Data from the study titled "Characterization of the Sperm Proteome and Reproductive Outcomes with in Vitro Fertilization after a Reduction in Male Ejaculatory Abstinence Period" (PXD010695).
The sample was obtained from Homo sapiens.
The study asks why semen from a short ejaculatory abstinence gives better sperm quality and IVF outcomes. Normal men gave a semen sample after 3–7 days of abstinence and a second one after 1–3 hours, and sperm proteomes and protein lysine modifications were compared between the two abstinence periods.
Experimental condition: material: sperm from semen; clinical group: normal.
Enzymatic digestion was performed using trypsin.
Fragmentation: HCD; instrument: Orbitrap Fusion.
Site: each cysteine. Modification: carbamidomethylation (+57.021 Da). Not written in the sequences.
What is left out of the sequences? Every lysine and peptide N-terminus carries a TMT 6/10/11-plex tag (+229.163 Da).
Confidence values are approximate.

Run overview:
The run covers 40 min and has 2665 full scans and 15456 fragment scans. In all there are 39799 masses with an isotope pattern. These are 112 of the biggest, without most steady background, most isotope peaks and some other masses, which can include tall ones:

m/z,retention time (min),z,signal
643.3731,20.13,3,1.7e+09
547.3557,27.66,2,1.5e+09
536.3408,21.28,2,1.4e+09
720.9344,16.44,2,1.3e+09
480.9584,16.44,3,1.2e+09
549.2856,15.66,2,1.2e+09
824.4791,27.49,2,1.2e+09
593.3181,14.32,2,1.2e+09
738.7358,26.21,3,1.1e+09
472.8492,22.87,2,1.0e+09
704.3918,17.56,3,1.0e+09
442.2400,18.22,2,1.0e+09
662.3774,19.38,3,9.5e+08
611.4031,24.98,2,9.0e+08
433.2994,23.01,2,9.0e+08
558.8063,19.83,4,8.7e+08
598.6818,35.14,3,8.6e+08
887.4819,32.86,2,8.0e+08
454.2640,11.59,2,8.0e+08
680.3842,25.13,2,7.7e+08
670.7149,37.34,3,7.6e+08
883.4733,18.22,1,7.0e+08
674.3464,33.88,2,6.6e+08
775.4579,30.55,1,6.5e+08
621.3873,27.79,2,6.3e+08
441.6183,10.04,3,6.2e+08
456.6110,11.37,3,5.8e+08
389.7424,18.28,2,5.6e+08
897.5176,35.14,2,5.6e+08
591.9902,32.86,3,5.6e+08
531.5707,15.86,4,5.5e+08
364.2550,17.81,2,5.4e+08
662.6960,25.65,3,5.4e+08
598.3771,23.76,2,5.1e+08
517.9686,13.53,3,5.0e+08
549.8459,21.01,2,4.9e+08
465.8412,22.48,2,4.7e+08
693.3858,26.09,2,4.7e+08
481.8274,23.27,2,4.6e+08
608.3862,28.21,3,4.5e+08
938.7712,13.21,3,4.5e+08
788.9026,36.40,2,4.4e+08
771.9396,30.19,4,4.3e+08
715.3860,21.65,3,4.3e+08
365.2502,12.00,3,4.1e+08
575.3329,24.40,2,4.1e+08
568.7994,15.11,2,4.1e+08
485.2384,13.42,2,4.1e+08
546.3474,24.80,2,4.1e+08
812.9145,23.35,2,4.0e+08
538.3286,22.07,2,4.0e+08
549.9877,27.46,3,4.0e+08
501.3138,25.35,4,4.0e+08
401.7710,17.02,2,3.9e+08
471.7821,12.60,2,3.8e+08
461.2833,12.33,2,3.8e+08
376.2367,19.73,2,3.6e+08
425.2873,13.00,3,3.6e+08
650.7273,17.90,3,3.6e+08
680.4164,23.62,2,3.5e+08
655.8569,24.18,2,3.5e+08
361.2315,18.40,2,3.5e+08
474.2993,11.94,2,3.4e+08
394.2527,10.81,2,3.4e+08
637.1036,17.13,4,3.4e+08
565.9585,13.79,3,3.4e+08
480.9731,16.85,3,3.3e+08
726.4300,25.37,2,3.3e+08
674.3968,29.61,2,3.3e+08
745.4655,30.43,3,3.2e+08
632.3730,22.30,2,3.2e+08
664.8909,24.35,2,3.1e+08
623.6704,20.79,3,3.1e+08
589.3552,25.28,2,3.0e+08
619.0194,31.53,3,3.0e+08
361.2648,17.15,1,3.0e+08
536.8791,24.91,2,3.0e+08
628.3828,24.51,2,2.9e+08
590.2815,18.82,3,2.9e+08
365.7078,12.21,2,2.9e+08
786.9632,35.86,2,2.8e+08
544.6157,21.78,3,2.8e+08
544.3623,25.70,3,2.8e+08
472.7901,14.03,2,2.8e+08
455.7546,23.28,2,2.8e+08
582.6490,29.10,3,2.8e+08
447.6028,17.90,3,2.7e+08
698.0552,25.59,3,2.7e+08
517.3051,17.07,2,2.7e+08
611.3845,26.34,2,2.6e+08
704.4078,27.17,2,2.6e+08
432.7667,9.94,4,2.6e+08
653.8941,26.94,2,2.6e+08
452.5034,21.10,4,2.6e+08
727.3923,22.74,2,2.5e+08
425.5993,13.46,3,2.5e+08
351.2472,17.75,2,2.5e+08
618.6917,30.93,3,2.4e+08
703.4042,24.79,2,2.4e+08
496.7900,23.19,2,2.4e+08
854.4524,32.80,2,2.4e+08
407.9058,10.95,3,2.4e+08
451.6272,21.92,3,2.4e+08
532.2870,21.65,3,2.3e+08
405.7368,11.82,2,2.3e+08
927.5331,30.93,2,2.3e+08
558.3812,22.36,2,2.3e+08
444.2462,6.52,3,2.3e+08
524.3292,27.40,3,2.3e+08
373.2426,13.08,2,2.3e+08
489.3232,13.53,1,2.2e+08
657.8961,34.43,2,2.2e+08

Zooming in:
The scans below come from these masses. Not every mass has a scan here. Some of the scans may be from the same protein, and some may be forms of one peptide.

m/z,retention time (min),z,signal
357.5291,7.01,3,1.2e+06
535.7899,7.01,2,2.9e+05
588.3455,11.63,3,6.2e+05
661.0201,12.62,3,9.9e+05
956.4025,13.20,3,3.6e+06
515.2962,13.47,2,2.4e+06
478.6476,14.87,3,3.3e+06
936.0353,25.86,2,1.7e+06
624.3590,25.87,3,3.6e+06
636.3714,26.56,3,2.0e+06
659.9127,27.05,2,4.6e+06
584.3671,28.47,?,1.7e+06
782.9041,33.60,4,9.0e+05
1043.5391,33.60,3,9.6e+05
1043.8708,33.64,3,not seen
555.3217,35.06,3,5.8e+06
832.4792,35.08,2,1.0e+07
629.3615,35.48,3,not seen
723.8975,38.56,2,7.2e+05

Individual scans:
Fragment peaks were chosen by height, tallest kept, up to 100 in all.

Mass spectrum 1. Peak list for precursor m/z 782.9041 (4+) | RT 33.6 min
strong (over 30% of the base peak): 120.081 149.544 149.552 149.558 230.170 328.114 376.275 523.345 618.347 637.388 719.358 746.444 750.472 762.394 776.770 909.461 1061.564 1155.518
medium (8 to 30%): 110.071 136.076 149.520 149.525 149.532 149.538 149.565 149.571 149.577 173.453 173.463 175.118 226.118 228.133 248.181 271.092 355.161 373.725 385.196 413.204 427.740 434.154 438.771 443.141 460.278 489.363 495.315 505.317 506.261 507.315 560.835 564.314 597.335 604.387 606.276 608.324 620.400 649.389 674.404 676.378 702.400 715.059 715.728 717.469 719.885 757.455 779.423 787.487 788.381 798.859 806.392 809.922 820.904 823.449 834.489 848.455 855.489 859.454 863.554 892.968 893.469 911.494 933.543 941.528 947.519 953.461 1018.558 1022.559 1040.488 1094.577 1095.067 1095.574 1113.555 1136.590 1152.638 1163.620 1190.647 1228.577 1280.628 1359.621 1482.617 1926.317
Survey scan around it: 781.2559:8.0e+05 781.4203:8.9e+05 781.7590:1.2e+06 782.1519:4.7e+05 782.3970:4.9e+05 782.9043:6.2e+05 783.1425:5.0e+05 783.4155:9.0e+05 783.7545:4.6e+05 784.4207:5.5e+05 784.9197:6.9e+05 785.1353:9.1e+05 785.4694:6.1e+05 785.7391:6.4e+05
Peak identities: 376.28 -> y(1) +K, 489.36 -> y(2) +L, 649.39 -> y(3) +C, 746.44 -> y(4) +P, 373.73 -> y(4)++, 809.92 -> y(11)++, 762.39 -> b(4), 909.46 -> b(5) +F, 1022.56 -> b(6) +L, 1136.59 -> b(7) +N, 355.16 -> PQE internal, 120.08 -> imm. F, 136.08 -> imm. Y, 230.17 -> whole tag
Call: FQEQFLNVSGMPQELNQYPCLK (very likely, 90%)
Source protein: Ral GTPase-activating protein subunit beta (RALGAPB, Q86X10)
Probably co-isolated: TCDISFSDPDDLLNFK (3+), giving 523.35 -> y(2), 606.28 -> b(3), 637.39 -> y(3), 719.36 -> b(4), 750.47 -> y(4), 806.39 -> b(5), 863.55 -> y(5), 953.46 -> b(6), 1040.49 -> b(7), 1155.52 -> b(8), 1482.62 -> b(11)

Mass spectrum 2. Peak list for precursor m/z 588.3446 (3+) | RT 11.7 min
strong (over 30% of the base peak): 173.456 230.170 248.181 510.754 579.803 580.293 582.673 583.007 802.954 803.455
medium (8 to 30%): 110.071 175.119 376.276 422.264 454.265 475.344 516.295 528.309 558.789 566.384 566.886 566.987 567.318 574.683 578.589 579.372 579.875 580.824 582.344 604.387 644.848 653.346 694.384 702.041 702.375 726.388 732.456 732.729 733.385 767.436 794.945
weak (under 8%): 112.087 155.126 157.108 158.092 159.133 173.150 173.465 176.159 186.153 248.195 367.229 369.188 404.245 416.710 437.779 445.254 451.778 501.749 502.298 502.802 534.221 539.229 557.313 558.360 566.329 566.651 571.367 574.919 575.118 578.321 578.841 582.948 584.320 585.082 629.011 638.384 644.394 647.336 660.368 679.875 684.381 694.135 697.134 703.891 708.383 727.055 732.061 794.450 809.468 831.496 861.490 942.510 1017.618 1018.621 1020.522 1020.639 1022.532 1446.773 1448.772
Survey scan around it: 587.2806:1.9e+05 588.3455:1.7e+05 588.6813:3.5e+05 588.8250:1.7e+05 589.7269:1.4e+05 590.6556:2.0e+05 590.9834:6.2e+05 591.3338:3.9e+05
Peak identities: 376.28 -> y(1) +K, 475.34 -> y(2) +V, 604.39 -> y(3) +E, 861.49 -> y(5) +EQ, 451.78 -> b(4)++, 516.30 -> b(5)++ +E, 644.85 -> b(7)++ +QE, 694.38 -> b(8)++ +V, 582.34 -> precursor-H2O+++, 582.67 -> precursor-NH3+++, 230.17 -> whole tag, 583.01 -> precursor-NH3+++ iso1
Call: SKNNEQEVK (very likely, 90%)
Source protein: Ral GTPase-activating protein subunit beta (RALGAPB, Q86X10)

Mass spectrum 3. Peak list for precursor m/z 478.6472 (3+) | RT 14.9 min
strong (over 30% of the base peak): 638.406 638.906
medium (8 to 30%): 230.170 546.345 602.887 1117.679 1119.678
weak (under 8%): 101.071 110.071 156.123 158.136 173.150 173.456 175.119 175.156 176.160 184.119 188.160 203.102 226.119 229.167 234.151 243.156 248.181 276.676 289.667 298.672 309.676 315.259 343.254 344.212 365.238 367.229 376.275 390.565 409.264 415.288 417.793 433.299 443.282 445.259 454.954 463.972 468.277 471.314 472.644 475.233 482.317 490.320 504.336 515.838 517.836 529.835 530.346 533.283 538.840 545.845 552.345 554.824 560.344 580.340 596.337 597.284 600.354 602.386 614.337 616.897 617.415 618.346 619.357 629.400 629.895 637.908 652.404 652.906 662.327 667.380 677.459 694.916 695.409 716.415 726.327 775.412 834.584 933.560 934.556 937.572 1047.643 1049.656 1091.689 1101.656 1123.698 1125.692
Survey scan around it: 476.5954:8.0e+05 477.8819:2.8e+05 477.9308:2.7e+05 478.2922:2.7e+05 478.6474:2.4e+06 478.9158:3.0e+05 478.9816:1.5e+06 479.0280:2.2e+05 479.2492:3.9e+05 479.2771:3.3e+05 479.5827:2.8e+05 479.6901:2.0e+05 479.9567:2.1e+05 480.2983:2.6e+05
Peak identities: 376.28 -> y(1) +K, 834.58 -> y(3) +TK, 417.79 -> y(3)++, 482.32 -> y(4)++ +E, 517.84 -> y(5)++ +A, 1091.69 -> y(6) +G, 546.35 -> y(6)++, 343.25 -> b(1) +I, 471.31 -> b(3) +GA, 600.35 -> b(4) +E, 529.84 -> b(6)++ +TK, 315.26 -> a(1), 472.64 -> precursor-H2O+++, 230.17 -> whole tag
Call: IGAETKK (very likely, 90%)
Source protein: Isopentenyl-diphosphate Delta-isomerase 1 (IDI1, Q13907)

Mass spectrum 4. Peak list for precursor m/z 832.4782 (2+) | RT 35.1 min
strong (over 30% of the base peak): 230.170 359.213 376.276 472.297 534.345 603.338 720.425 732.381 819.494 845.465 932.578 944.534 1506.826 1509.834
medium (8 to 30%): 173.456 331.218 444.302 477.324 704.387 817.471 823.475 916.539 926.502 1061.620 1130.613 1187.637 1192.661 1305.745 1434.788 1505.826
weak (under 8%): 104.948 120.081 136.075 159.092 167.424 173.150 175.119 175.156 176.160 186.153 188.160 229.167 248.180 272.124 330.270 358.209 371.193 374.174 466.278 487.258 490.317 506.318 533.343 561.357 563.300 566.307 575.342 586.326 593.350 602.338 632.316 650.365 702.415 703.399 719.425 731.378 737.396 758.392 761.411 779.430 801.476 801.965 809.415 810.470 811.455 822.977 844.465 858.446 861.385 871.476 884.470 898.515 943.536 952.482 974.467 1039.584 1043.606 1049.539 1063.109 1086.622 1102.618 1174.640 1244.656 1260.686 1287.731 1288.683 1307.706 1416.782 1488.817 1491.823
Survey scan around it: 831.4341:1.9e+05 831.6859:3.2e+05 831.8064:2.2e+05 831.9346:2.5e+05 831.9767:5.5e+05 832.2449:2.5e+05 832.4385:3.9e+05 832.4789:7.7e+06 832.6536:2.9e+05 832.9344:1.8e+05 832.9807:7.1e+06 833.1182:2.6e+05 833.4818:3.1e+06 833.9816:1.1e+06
Peak identities: 376.28 -> y(1) +K, 477.32 -> y(2) +T, 534.35 -> y(3) +G, 720.43 -> y(4) +W, 819.49 -> y(5) +V, 932.58 -> y(6) +L, 1061.62 -> y(7) +E, 1192.66 -> y(8) +M, 1305.75 -> y(9) +L, 359.21 -> b(1) +E, 472.30 -> b(2) +L, 603.34 -> b(3) +M, 732.38 -> b(4) +E, 845.47 -> b(5) +L, 944.53 -> b(6) +V, 1130.61 -> b(7) +W, 1187.64 -> b(8) +G, 1288.68 -> b(9) +T, 702.42 -> y(4)-H2O, 703.40 -> y(4)-NH3, 801.48 -> y(5)-H2O, 1043.61 -> y(7)-H2O, 1174.64 -> y(8)-H2O, 1287.73 -> y(9)-H2O, 331.22 -> a(1), 444.30 -> a(2), 575.34 -> a(3), 704.39 -> a(4), 817.47 -> a(5), 916.54 -> a(6), 1102.62 -> a(7), 1260.69 -> a(9), 823.48 -> precursor-H2O++, 374.17 -> LME internal, 487.26 -> LMEL internal, 159.09 -> imm. W, 230.17 -> whole tag
Call: ELMELVWGTK (near certain, 99%)
Source protein: Ubiquitin carboxyl-terminal hydrolase MINDY-3 (MINDY3, Q9H8M7)

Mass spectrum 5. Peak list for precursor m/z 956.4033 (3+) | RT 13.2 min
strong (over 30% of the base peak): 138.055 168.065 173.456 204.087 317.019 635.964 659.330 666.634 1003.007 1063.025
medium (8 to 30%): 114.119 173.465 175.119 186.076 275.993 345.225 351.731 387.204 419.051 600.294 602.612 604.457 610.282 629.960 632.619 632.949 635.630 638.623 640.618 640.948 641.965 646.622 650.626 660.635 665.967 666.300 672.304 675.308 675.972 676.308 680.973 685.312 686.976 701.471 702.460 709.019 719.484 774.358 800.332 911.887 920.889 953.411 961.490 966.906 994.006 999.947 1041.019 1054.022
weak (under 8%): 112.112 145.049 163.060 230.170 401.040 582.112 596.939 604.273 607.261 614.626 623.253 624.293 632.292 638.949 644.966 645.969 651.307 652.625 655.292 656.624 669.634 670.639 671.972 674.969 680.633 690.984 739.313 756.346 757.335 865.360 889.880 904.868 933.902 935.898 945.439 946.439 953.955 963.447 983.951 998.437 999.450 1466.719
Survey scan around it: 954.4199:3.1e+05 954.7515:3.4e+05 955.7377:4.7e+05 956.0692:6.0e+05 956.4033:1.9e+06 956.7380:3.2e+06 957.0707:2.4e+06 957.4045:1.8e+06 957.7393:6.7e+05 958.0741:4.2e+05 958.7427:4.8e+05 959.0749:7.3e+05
Peak identities: none
Call: no reliable match

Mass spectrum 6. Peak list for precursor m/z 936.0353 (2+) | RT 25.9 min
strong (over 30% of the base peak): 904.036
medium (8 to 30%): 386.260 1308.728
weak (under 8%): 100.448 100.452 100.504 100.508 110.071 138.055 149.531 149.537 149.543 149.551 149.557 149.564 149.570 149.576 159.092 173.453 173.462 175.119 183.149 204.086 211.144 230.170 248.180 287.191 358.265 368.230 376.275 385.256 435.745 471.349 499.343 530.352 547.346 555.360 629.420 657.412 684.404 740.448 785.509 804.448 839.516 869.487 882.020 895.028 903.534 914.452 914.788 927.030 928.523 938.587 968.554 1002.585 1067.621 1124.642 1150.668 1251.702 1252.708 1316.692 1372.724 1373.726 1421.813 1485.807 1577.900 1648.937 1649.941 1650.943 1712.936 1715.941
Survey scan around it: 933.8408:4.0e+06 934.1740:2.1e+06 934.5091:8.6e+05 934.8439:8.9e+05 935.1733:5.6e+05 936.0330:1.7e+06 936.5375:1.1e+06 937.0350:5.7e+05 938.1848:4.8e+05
Peak identities: 175.12 -> y(1) +R, 385.26 -> y(3) +PI, 555.36 -> y(5) +GI, 684.40 -> y(6) +E, 869.49 -> y(8) +NA, 968.55 -> y(9) +V, 1067.62 -> y(10) +V, 1372.72 -> y(13) +GTM(+15.99), 1485.81 -> y(14) +I, 287.19 -> b(1) +G, 386.26 -> b(2) +V, 499.34 -> b(3) +I, 657.41 -> b(5) +GT, 804.45 -> b(6) +M(+15.99), 1002.59 -> b(8) +VV, 1373.73 -> b(12), 368.23 -> y(3)-NH3, 1251.70 -> y(12)-CH4SO, 1308.73 -> y(13)-CH4SO, 1421.81 -> y(14)-CH4SO, 740.45 -> b(6)-CH4SO, 839.52 -> b(7)-CH4SO, 938.59 -> b(8)-CH4SO, 1252.71 -> b(11)-CH4SO, 358.27 -> a(2), 471.35 -> a(3), 629.42 -> a(5), 904.04 -> precursor-CH4SO++, 927.03 -> precursor-H2O++, 230.17 -> whole tag
Call: GVIGTM(+15.99)VVNAEGIPIR (near certain, 99%)
Source protein: Dynein light chain roadblock-type 2 (DYNLRB2, Q8TF09)

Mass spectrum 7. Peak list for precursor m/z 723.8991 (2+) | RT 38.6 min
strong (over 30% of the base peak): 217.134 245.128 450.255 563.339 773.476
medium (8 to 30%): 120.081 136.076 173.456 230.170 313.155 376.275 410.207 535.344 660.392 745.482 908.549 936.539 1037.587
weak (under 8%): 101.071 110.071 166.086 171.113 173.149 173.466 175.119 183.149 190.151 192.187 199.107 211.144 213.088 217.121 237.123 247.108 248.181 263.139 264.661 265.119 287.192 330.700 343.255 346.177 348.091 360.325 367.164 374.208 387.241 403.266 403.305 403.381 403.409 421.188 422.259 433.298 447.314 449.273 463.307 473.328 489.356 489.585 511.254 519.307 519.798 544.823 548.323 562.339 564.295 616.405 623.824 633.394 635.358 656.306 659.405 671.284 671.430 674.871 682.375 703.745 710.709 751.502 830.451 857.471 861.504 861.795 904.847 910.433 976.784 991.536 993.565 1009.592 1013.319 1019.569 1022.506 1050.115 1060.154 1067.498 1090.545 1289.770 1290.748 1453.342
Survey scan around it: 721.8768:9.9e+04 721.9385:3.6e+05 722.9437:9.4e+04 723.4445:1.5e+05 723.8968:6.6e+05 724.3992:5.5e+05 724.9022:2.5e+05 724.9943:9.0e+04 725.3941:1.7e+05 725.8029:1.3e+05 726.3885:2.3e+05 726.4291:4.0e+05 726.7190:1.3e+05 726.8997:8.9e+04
Peak identities: 166.09 -> y(1) +F, 313.16 -> y(2) +F, 410.21 -> y(3) +P, 511.25 -> y(4) +T, 287.19 -> b(1) +G, 450.26 -> b(2) +Y, 563.34 -> b(3) +I, 660.39 -> b(4) +P, 773.48 -> b(5) +I, 936.54 -> b(6) +Y, 1037.59 -> b(7) +T, 656.31 -> y(5)-H2O, 1019.57 -> b(7)-H2O, 422.26 -> a(2), 535.34 -> a(3), 745.48 -> a(5), 908.55 -> a(6), 1009.59 -> a(7), 171.11 -> TP-CO internal, 183.15 -> IP-CO internal, 199.11 -> TP internal, 211.14 -> IP internal, 217.13 -> PF-CO internal, 237.12 -> YT-CO internal, 245.13 -> PF internal, 247.11 -> YT-H2O internal, 265.12 -> YT internal, 346.18 -> TPF internal, 374.21 -> YIP internal, 120.08 -> imm. F, 136.08 -> imm. Y, 230.17 -> whole tag
Call: GYIPIYTPFF (near certain, 99%)
Source protein: Serine--tRNA ligase, cytoplasmic (SARS1, P49591)

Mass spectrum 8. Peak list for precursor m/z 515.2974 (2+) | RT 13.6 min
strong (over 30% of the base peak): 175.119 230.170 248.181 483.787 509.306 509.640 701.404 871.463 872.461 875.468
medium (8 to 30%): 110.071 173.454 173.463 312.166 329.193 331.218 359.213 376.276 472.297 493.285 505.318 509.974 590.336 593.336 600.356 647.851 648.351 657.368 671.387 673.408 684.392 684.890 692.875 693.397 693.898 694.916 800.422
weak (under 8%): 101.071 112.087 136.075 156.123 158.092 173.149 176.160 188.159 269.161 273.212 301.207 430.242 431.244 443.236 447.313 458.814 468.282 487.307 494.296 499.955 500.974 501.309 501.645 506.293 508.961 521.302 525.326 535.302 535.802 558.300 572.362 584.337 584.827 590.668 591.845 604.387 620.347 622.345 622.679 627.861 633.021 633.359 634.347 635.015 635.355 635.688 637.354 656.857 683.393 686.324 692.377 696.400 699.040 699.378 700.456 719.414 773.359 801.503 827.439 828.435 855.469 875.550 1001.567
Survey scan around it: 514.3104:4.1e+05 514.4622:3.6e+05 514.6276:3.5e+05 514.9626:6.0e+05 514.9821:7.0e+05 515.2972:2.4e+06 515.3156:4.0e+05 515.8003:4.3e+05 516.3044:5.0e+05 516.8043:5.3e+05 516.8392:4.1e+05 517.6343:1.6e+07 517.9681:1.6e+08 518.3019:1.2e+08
Peak identities: 175.12 -> y(1) +R, 329.19 -> y(3) +PG, 430.24 -> y(4) +T, 558.30 -> y(5) +Q, 671.39 -> y(6) +L, 359.21 -> b(1) +E, 472.30 -> b(2) +L, 600.36 -> b(3) +Q, 701.40 -> b(4) +T, 158.09 -> y(1)-NH3, 312.17 -> y(3)-NH3, 683.39 -> b(4)-H2O, 331.22 -> a(1), 572.36 -> a(3), 673.41 -> a(4), 506.29 -> precursor-H2O++, 101.07 -> imm. Q, 112.09 -> imm. R-NH3, 230.17 -> whole tag
Call: ELQTPGR (very likely, 95%)
Source protein: Caspase-8 (CASP8, Q14790)

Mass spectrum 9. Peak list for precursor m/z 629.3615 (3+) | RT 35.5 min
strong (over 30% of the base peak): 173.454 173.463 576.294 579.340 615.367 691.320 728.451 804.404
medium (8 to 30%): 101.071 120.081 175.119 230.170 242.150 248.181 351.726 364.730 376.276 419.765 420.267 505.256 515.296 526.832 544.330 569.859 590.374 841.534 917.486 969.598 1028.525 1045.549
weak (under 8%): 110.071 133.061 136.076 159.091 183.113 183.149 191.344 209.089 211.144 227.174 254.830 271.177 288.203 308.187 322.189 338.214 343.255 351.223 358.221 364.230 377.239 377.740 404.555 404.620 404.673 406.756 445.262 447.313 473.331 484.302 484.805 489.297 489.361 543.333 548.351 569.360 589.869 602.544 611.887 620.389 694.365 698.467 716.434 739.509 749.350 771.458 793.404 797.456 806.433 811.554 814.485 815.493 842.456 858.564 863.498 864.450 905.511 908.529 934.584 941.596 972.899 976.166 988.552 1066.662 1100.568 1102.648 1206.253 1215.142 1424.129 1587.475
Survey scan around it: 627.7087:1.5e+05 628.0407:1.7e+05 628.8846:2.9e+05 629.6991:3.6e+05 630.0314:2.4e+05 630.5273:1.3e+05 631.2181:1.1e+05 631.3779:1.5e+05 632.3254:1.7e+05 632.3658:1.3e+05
Peak identities: 175.12 -> y(1) +R, 288.20 -> y(2) +L, 505.26 -> y(4) +GC, 576.29 -> y(5) +A, 691.32 -> y(6) +D, 804.40 -> y(7) +L, 917.49 -> y(8) +L, 1045.55 -> y(9) +Q, 445.26 -> b(2) +NT, 544.33 -> b(3) +V, 615.37 -> b(4) +A, 728.45 -> b(5) +L, 841.53 -> b(6) +L, 969.60 -> b(7) +Q, 271.18 -> y(2)-NH3, 1028.53 -> y(9)-NH3, 941.60 -> a(7), 227.17 -> LL internal, 242.15 -> LQ internal, 101.07 -> imm. Q, 230.17 -> whole tag
Call: NTVALLQLLDAGCLR (near certain, 99%)
Source protein: Leucine-rich repeat-containing protein 14 (LRRC14, Q15048)

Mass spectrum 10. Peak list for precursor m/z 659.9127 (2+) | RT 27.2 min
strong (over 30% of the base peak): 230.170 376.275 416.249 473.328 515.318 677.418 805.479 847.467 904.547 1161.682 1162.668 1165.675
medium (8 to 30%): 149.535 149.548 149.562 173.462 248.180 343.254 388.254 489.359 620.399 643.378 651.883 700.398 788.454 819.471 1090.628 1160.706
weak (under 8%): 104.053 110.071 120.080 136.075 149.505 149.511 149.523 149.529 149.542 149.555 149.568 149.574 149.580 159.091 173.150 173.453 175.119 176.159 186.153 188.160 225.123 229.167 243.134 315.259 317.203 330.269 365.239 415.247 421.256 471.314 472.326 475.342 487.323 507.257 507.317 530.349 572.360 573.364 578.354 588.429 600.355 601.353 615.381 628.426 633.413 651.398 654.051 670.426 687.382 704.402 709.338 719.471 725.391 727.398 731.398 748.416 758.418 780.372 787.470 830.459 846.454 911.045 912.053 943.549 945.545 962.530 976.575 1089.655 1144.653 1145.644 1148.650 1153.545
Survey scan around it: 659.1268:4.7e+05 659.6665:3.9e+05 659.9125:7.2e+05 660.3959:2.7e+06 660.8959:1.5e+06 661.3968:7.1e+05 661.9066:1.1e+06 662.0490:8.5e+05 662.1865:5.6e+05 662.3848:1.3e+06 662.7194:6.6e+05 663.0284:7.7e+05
Peak identities: 376.28 -> y(1) +K, 489.36 -> y(2) +L, 588.43 -> y(3) +V, 719.47 -> y(4) +M, 976.58 -> y(6) +QE, 343.25 -> b(1) +L, 471.31 -> b(2) +Q, 600.36 -> b(3) +E, 731.40 -> b(4) +M, 830.46 -> b(5) +V, 943.55 -> b(6) +L, 416.25 -> y(5)-NH3++, 315.26 -> a(1), 572.36 -> a(3), 651.40 -> precursor-NH3++, 104.05 -> imm. M, 230.17 -> whole tag
Call: LQEMVLK (very likely, 90%)
Source protein: Vacuolar protein sorting-associated protein 37B (VPS37B, Q9H9H4)

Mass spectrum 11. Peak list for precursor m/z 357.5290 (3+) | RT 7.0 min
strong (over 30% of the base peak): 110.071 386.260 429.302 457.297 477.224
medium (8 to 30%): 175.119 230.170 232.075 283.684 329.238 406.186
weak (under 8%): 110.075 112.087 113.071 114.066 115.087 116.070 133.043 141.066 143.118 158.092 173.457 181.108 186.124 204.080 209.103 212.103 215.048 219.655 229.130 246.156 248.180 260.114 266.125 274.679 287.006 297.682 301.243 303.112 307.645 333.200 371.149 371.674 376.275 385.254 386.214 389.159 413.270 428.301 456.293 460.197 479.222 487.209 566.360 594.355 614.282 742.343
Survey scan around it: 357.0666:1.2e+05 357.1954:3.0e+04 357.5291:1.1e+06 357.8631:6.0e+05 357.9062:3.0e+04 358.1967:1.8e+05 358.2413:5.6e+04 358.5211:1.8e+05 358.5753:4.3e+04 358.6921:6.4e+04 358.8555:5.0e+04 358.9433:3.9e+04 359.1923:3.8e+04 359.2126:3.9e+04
Peak identities: 175.12 -> y(1) +R, 246.16 -> y(2) +A, 406.19 -> y(3) +C, 477.22 -> y(4) +A, 614.28 -> y(5) +H, 307.65 -> y(5)++, 742.34 -> y(7) +GA, 371.67 -> y(7)++, 329.24 -> b(1) +V, 386.26 -> b(2) +G, 457.30 -> b(3) +A, 594.36 -> b(4) +H, 297.68 -> b(4)++, 333.20 -> b(5)++ +A, 158.09 -> y(1)-NH3, 229.13 -> y(2)-NH3, 389.16 -> y(3)-NH3, 460.20 -> y(4)-NH3, 301.24 -> a(1), 429.30 -> a(3), 566.36 -> a(4), 181.11 -> AH-CO internal, 204.08 -> AC-CO internal, 209.10 -> AH internal, 232.08 -> AC internal, 266.13 -> GAH internal, 303.11 -> ACA internal, 110.07 -> imm. H, 112.09 -> imm. R-NH3, 133.04 -> imm. C(cam), 230.17 -> whole tag
Call: VGAHACAR (near certain, 99%)
Source protein: NF-kappa-B inhibitor beta (NFKBIB, Q15653)

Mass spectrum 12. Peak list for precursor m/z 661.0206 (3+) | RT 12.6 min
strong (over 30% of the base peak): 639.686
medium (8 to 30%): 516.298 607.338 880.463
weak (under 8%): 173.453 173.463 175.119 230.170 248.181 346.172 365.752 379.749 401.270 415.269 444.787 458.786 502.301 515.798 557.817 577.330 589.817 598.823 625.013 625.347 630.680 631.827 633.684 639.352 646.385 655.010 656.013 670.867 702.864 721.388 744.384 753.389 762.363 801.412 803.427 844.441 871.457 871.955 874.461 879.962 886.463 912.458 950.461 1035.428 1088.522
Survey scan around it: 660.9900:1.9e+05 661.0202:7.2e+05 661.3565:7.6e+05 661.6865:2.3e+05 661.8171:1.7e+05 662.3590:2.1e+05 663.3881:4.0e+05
Peak identities: 175.12 -> y(1) +R, 577.33 -> y(5), 803.43 -> y(7) +PE, 950.46 -> y(8) +M(+15.99), 379.75 -> b(3)++ +GKN, 415.27 -> b(4)++ +A, 458.79 -> b(5)++ +S, 516.30 -> b(6)++ +D, 589.82 -> b(7)++ +M(+15.99), 702.86 -> b(9)++ +PE, 753.39 -> b(10)++ +T, 346.17 -> y(3)-NH3, 886.46 -> y(8)-CH4SO, 1088.52 -> y(10)-CH4SO, 744.38 -> b(10)-H2O++, 801.41 -> b(11)-NH3++, 639.69 -> precursor-CH4SO+++, 655.01 -> precursor-H2O+++, 230.17 -> whole tag
Call: GKNASDM(+15.99)PETITSR (near certain, 99%)
Source protein: Signal peptide peptidase (HM13, Q8TCT9)

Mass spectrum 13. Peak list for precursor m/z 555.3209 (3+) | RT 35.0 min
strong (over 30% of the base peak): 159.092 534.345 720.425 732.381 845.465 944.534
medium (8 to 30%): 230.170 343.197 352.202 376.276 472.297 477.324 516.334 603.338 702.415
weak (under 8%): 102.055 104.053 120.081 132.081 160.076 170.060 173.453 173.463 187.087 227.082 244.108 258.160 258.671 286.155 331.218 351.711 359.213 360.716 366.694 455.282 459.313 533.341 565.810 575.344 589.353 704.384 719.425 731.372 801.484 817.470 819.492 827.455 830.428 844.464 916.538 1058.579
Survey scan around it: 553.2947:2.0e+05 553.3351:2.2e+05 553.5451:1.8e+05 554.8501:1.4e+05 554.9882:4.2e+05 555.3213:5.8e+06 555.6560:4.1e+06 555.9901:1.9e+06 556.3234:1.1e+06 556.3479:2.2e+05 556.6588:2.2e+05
Same neutral mass as scan 4, at another charge and at about the same time. Shared peaks include scan 4's b(4), b(5), b(6), y(1), y(2), y(3), y(4) and y(5).
Peak identities: 376.28 -> y(1) +K, 477.32 -> y(2) +T, 534.35 -> y(3) +G, 720.43 -> y(4) +W, 360.72 -> y(4)++, 819.49 -> y(5) +V, 359.21 -> b(1) +E, 472.30 -> b(2) +L, 603.34 -> b(3) +M, 732.38 -> b(4) +E, 845.47 -> b(5) +L, 944.53 -> b(6) +V, 459.31 -> y(2)-H2O, 516.33 -> y(3)-H2O, 258.67 -> y(3)-H2O++, 702.42 -> y(4)-H2O, 351.71 -> y(4)-H2O++, 352.20 -> y(4)-NH3++, 801.48 -> y(5)-H2O, 827.46 -> b(5)-H2O, 331.22 -> a(1), 575.34 -> a(3), 704.38 -> a(4), 817.47 -> a(5), 916.54 -> a(6), 244.11 -> WG internal, 258.16 -> VW-CO internal, 286.16 -> VW internal, 102.06 -> imm. E, 104.05 -> imm. M, 159.09 -> imm. W, 230.17 -> whole tag
Call: ELMELVWGTK (near certain, 99%)
Source protein: Ubiquitin carboxyl-terminal hydrolase MINDY-3 (MINDY3, Q9H8M7)

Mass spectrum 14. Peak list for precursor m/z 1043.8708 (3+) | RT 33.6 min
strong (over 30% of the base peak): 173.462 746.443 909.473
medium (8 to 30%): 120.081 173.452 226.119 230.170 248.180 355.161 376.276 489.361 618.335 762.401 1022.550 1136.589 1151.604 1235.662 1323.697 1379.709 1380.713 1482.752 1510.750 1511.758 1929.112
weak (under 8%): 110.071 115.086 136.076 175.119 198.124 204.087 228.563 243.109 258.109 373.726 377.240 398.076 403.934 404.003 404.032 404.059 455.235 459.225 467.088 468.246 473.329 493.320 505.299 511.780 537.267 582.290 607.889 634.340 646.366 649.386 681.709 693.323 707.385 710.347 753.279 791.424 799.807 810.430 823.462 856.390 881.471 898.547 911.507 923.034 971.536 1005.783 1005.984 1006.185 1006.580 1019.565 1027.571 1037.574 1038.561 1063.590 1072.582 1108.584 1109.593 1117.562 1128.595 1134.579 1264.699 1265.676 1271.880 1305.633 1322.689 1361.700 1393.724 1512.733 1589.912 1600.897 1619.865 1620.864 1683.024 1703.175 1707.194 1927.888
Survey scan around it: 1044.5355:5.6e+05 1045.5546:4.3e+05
Peak identities: 376.28 -> y(1) +K, 489.36 -> y(2) +L, 649.39 -> y(3) +C, 746.44 -> y(4) +P, 373.73 -> y(4)++, 1037.57 -> y(6) +QY, 1151.60 -> y(7) +N, 1264.70 -> y(8) +L, 1393.72 -> y(9) +E, 377.24 -> b(1) +F, 505.30 -> b(2) +Q, 634.34 -> b(3) +E, 762.40 -> b(4) +Q, 909.47 -> b(5) +F, 1022.55 -> b(6) +L, 1136.59 -> b(7) +N, 1235.66 -> b(8) +V, 1322.69 -> b(9) +S, 1379.71 -> b(10) +G, 1510.75 -> b(11) +M, 1134.58 -> y(7)-NH3, 1361.70 -> b(10)-H2O, 881.47 -> a(5), 1482.75 -> a(11), 198.12 -> PQ-CO internal, 226.12 -> PQ internal, 243.11 -> NQ internal, 258.11 -> QE internal, 355.16 -> PQE internal, 468.25 -> PQEL internal, 582.29 -> PQELN internal, 710.35 -> PQELNQ internal, 120.08 -> imm. F, 136.08 -> imm. Y, 230.17 -> whole tag, 1323.70 -> b(9) iso1, 1380.71 -> b(10) iso1, 1511.76 -> b(11) iso1
Call: FQEQFLNVSGMPQELNQYPCLK with an M+1 precursor (near certain, 98%)
Source protein: Ral GTPase-activating protein subunit beta (RALGAPB, Q86X10)

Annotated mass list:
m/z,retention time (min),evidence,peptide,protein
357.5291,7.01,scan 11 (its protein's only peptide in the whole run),VGAHACAR,NFKBIB (rests on one peptide)
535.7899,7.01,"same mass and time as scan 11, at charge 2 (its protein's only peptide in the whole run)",VGAHACAR,NFKBIB (rests on one peptide)
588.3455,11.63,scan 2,SKNNEQEVK,RALGAPB
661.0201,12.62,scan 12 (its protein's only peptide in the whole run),GKNASDM(+15.99)PETITSR,HM13 (rests on one peptide)
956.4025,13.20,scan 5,not assigned,-
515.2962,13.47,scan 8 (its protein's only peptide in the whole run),ELQTPGR,CASP8 (rests on one peptide)
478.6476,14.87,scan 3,IGAETKK,IDI1
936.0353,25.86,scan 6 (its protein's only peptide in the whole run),GVIGTM(+15.99)VVNAEGIPIR,DYNLRB2 (rests on one peptide)
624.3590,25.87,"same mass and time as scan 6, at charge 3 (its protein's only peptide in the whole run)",GVIGTM(+15.99)VVNAEGIPIR,DYNLRB2 (rests on one peptide)
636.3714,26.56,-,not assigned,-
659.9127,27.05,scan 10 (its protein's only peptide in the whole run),LQEMVLK,VPS37B (rests on one peptide)
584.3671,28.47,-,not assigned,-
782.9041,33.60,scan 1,FQEQFLNVSGMPQELNQYPCLK,RALGAPB
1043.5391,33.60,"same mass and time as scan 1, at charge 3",FQEQFLNVSGMPQELNQYPCLK,RALGAPB
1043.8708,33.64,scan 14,FQEQFLNVSGMPQELNQYPCLK with an M+1 precursor,RALGAPB
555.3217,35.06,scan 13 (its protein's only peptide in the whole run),ELMELVWGTK,MINDY3 (rests on one peptide)
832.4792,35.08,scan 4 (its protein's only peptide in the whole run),ELMELVWGTK,MINDY3 (rests on one peptide)
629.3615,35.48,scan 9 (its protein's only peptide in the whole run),NTVALLQLLDAGCLR,LRRC14 (rests on one peptide)
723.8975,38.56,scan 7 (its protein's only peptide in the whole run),GYIPIYTPFF,SARS1 (rests on one peptide)

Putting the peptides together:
- Scans 1, 2 and 14: 2 peptides of Ral GTPase-activating protein subunit beta (RALGAPB, Q86X10). These scans cover residues 308-329 and 873-881 of its 1494 residues.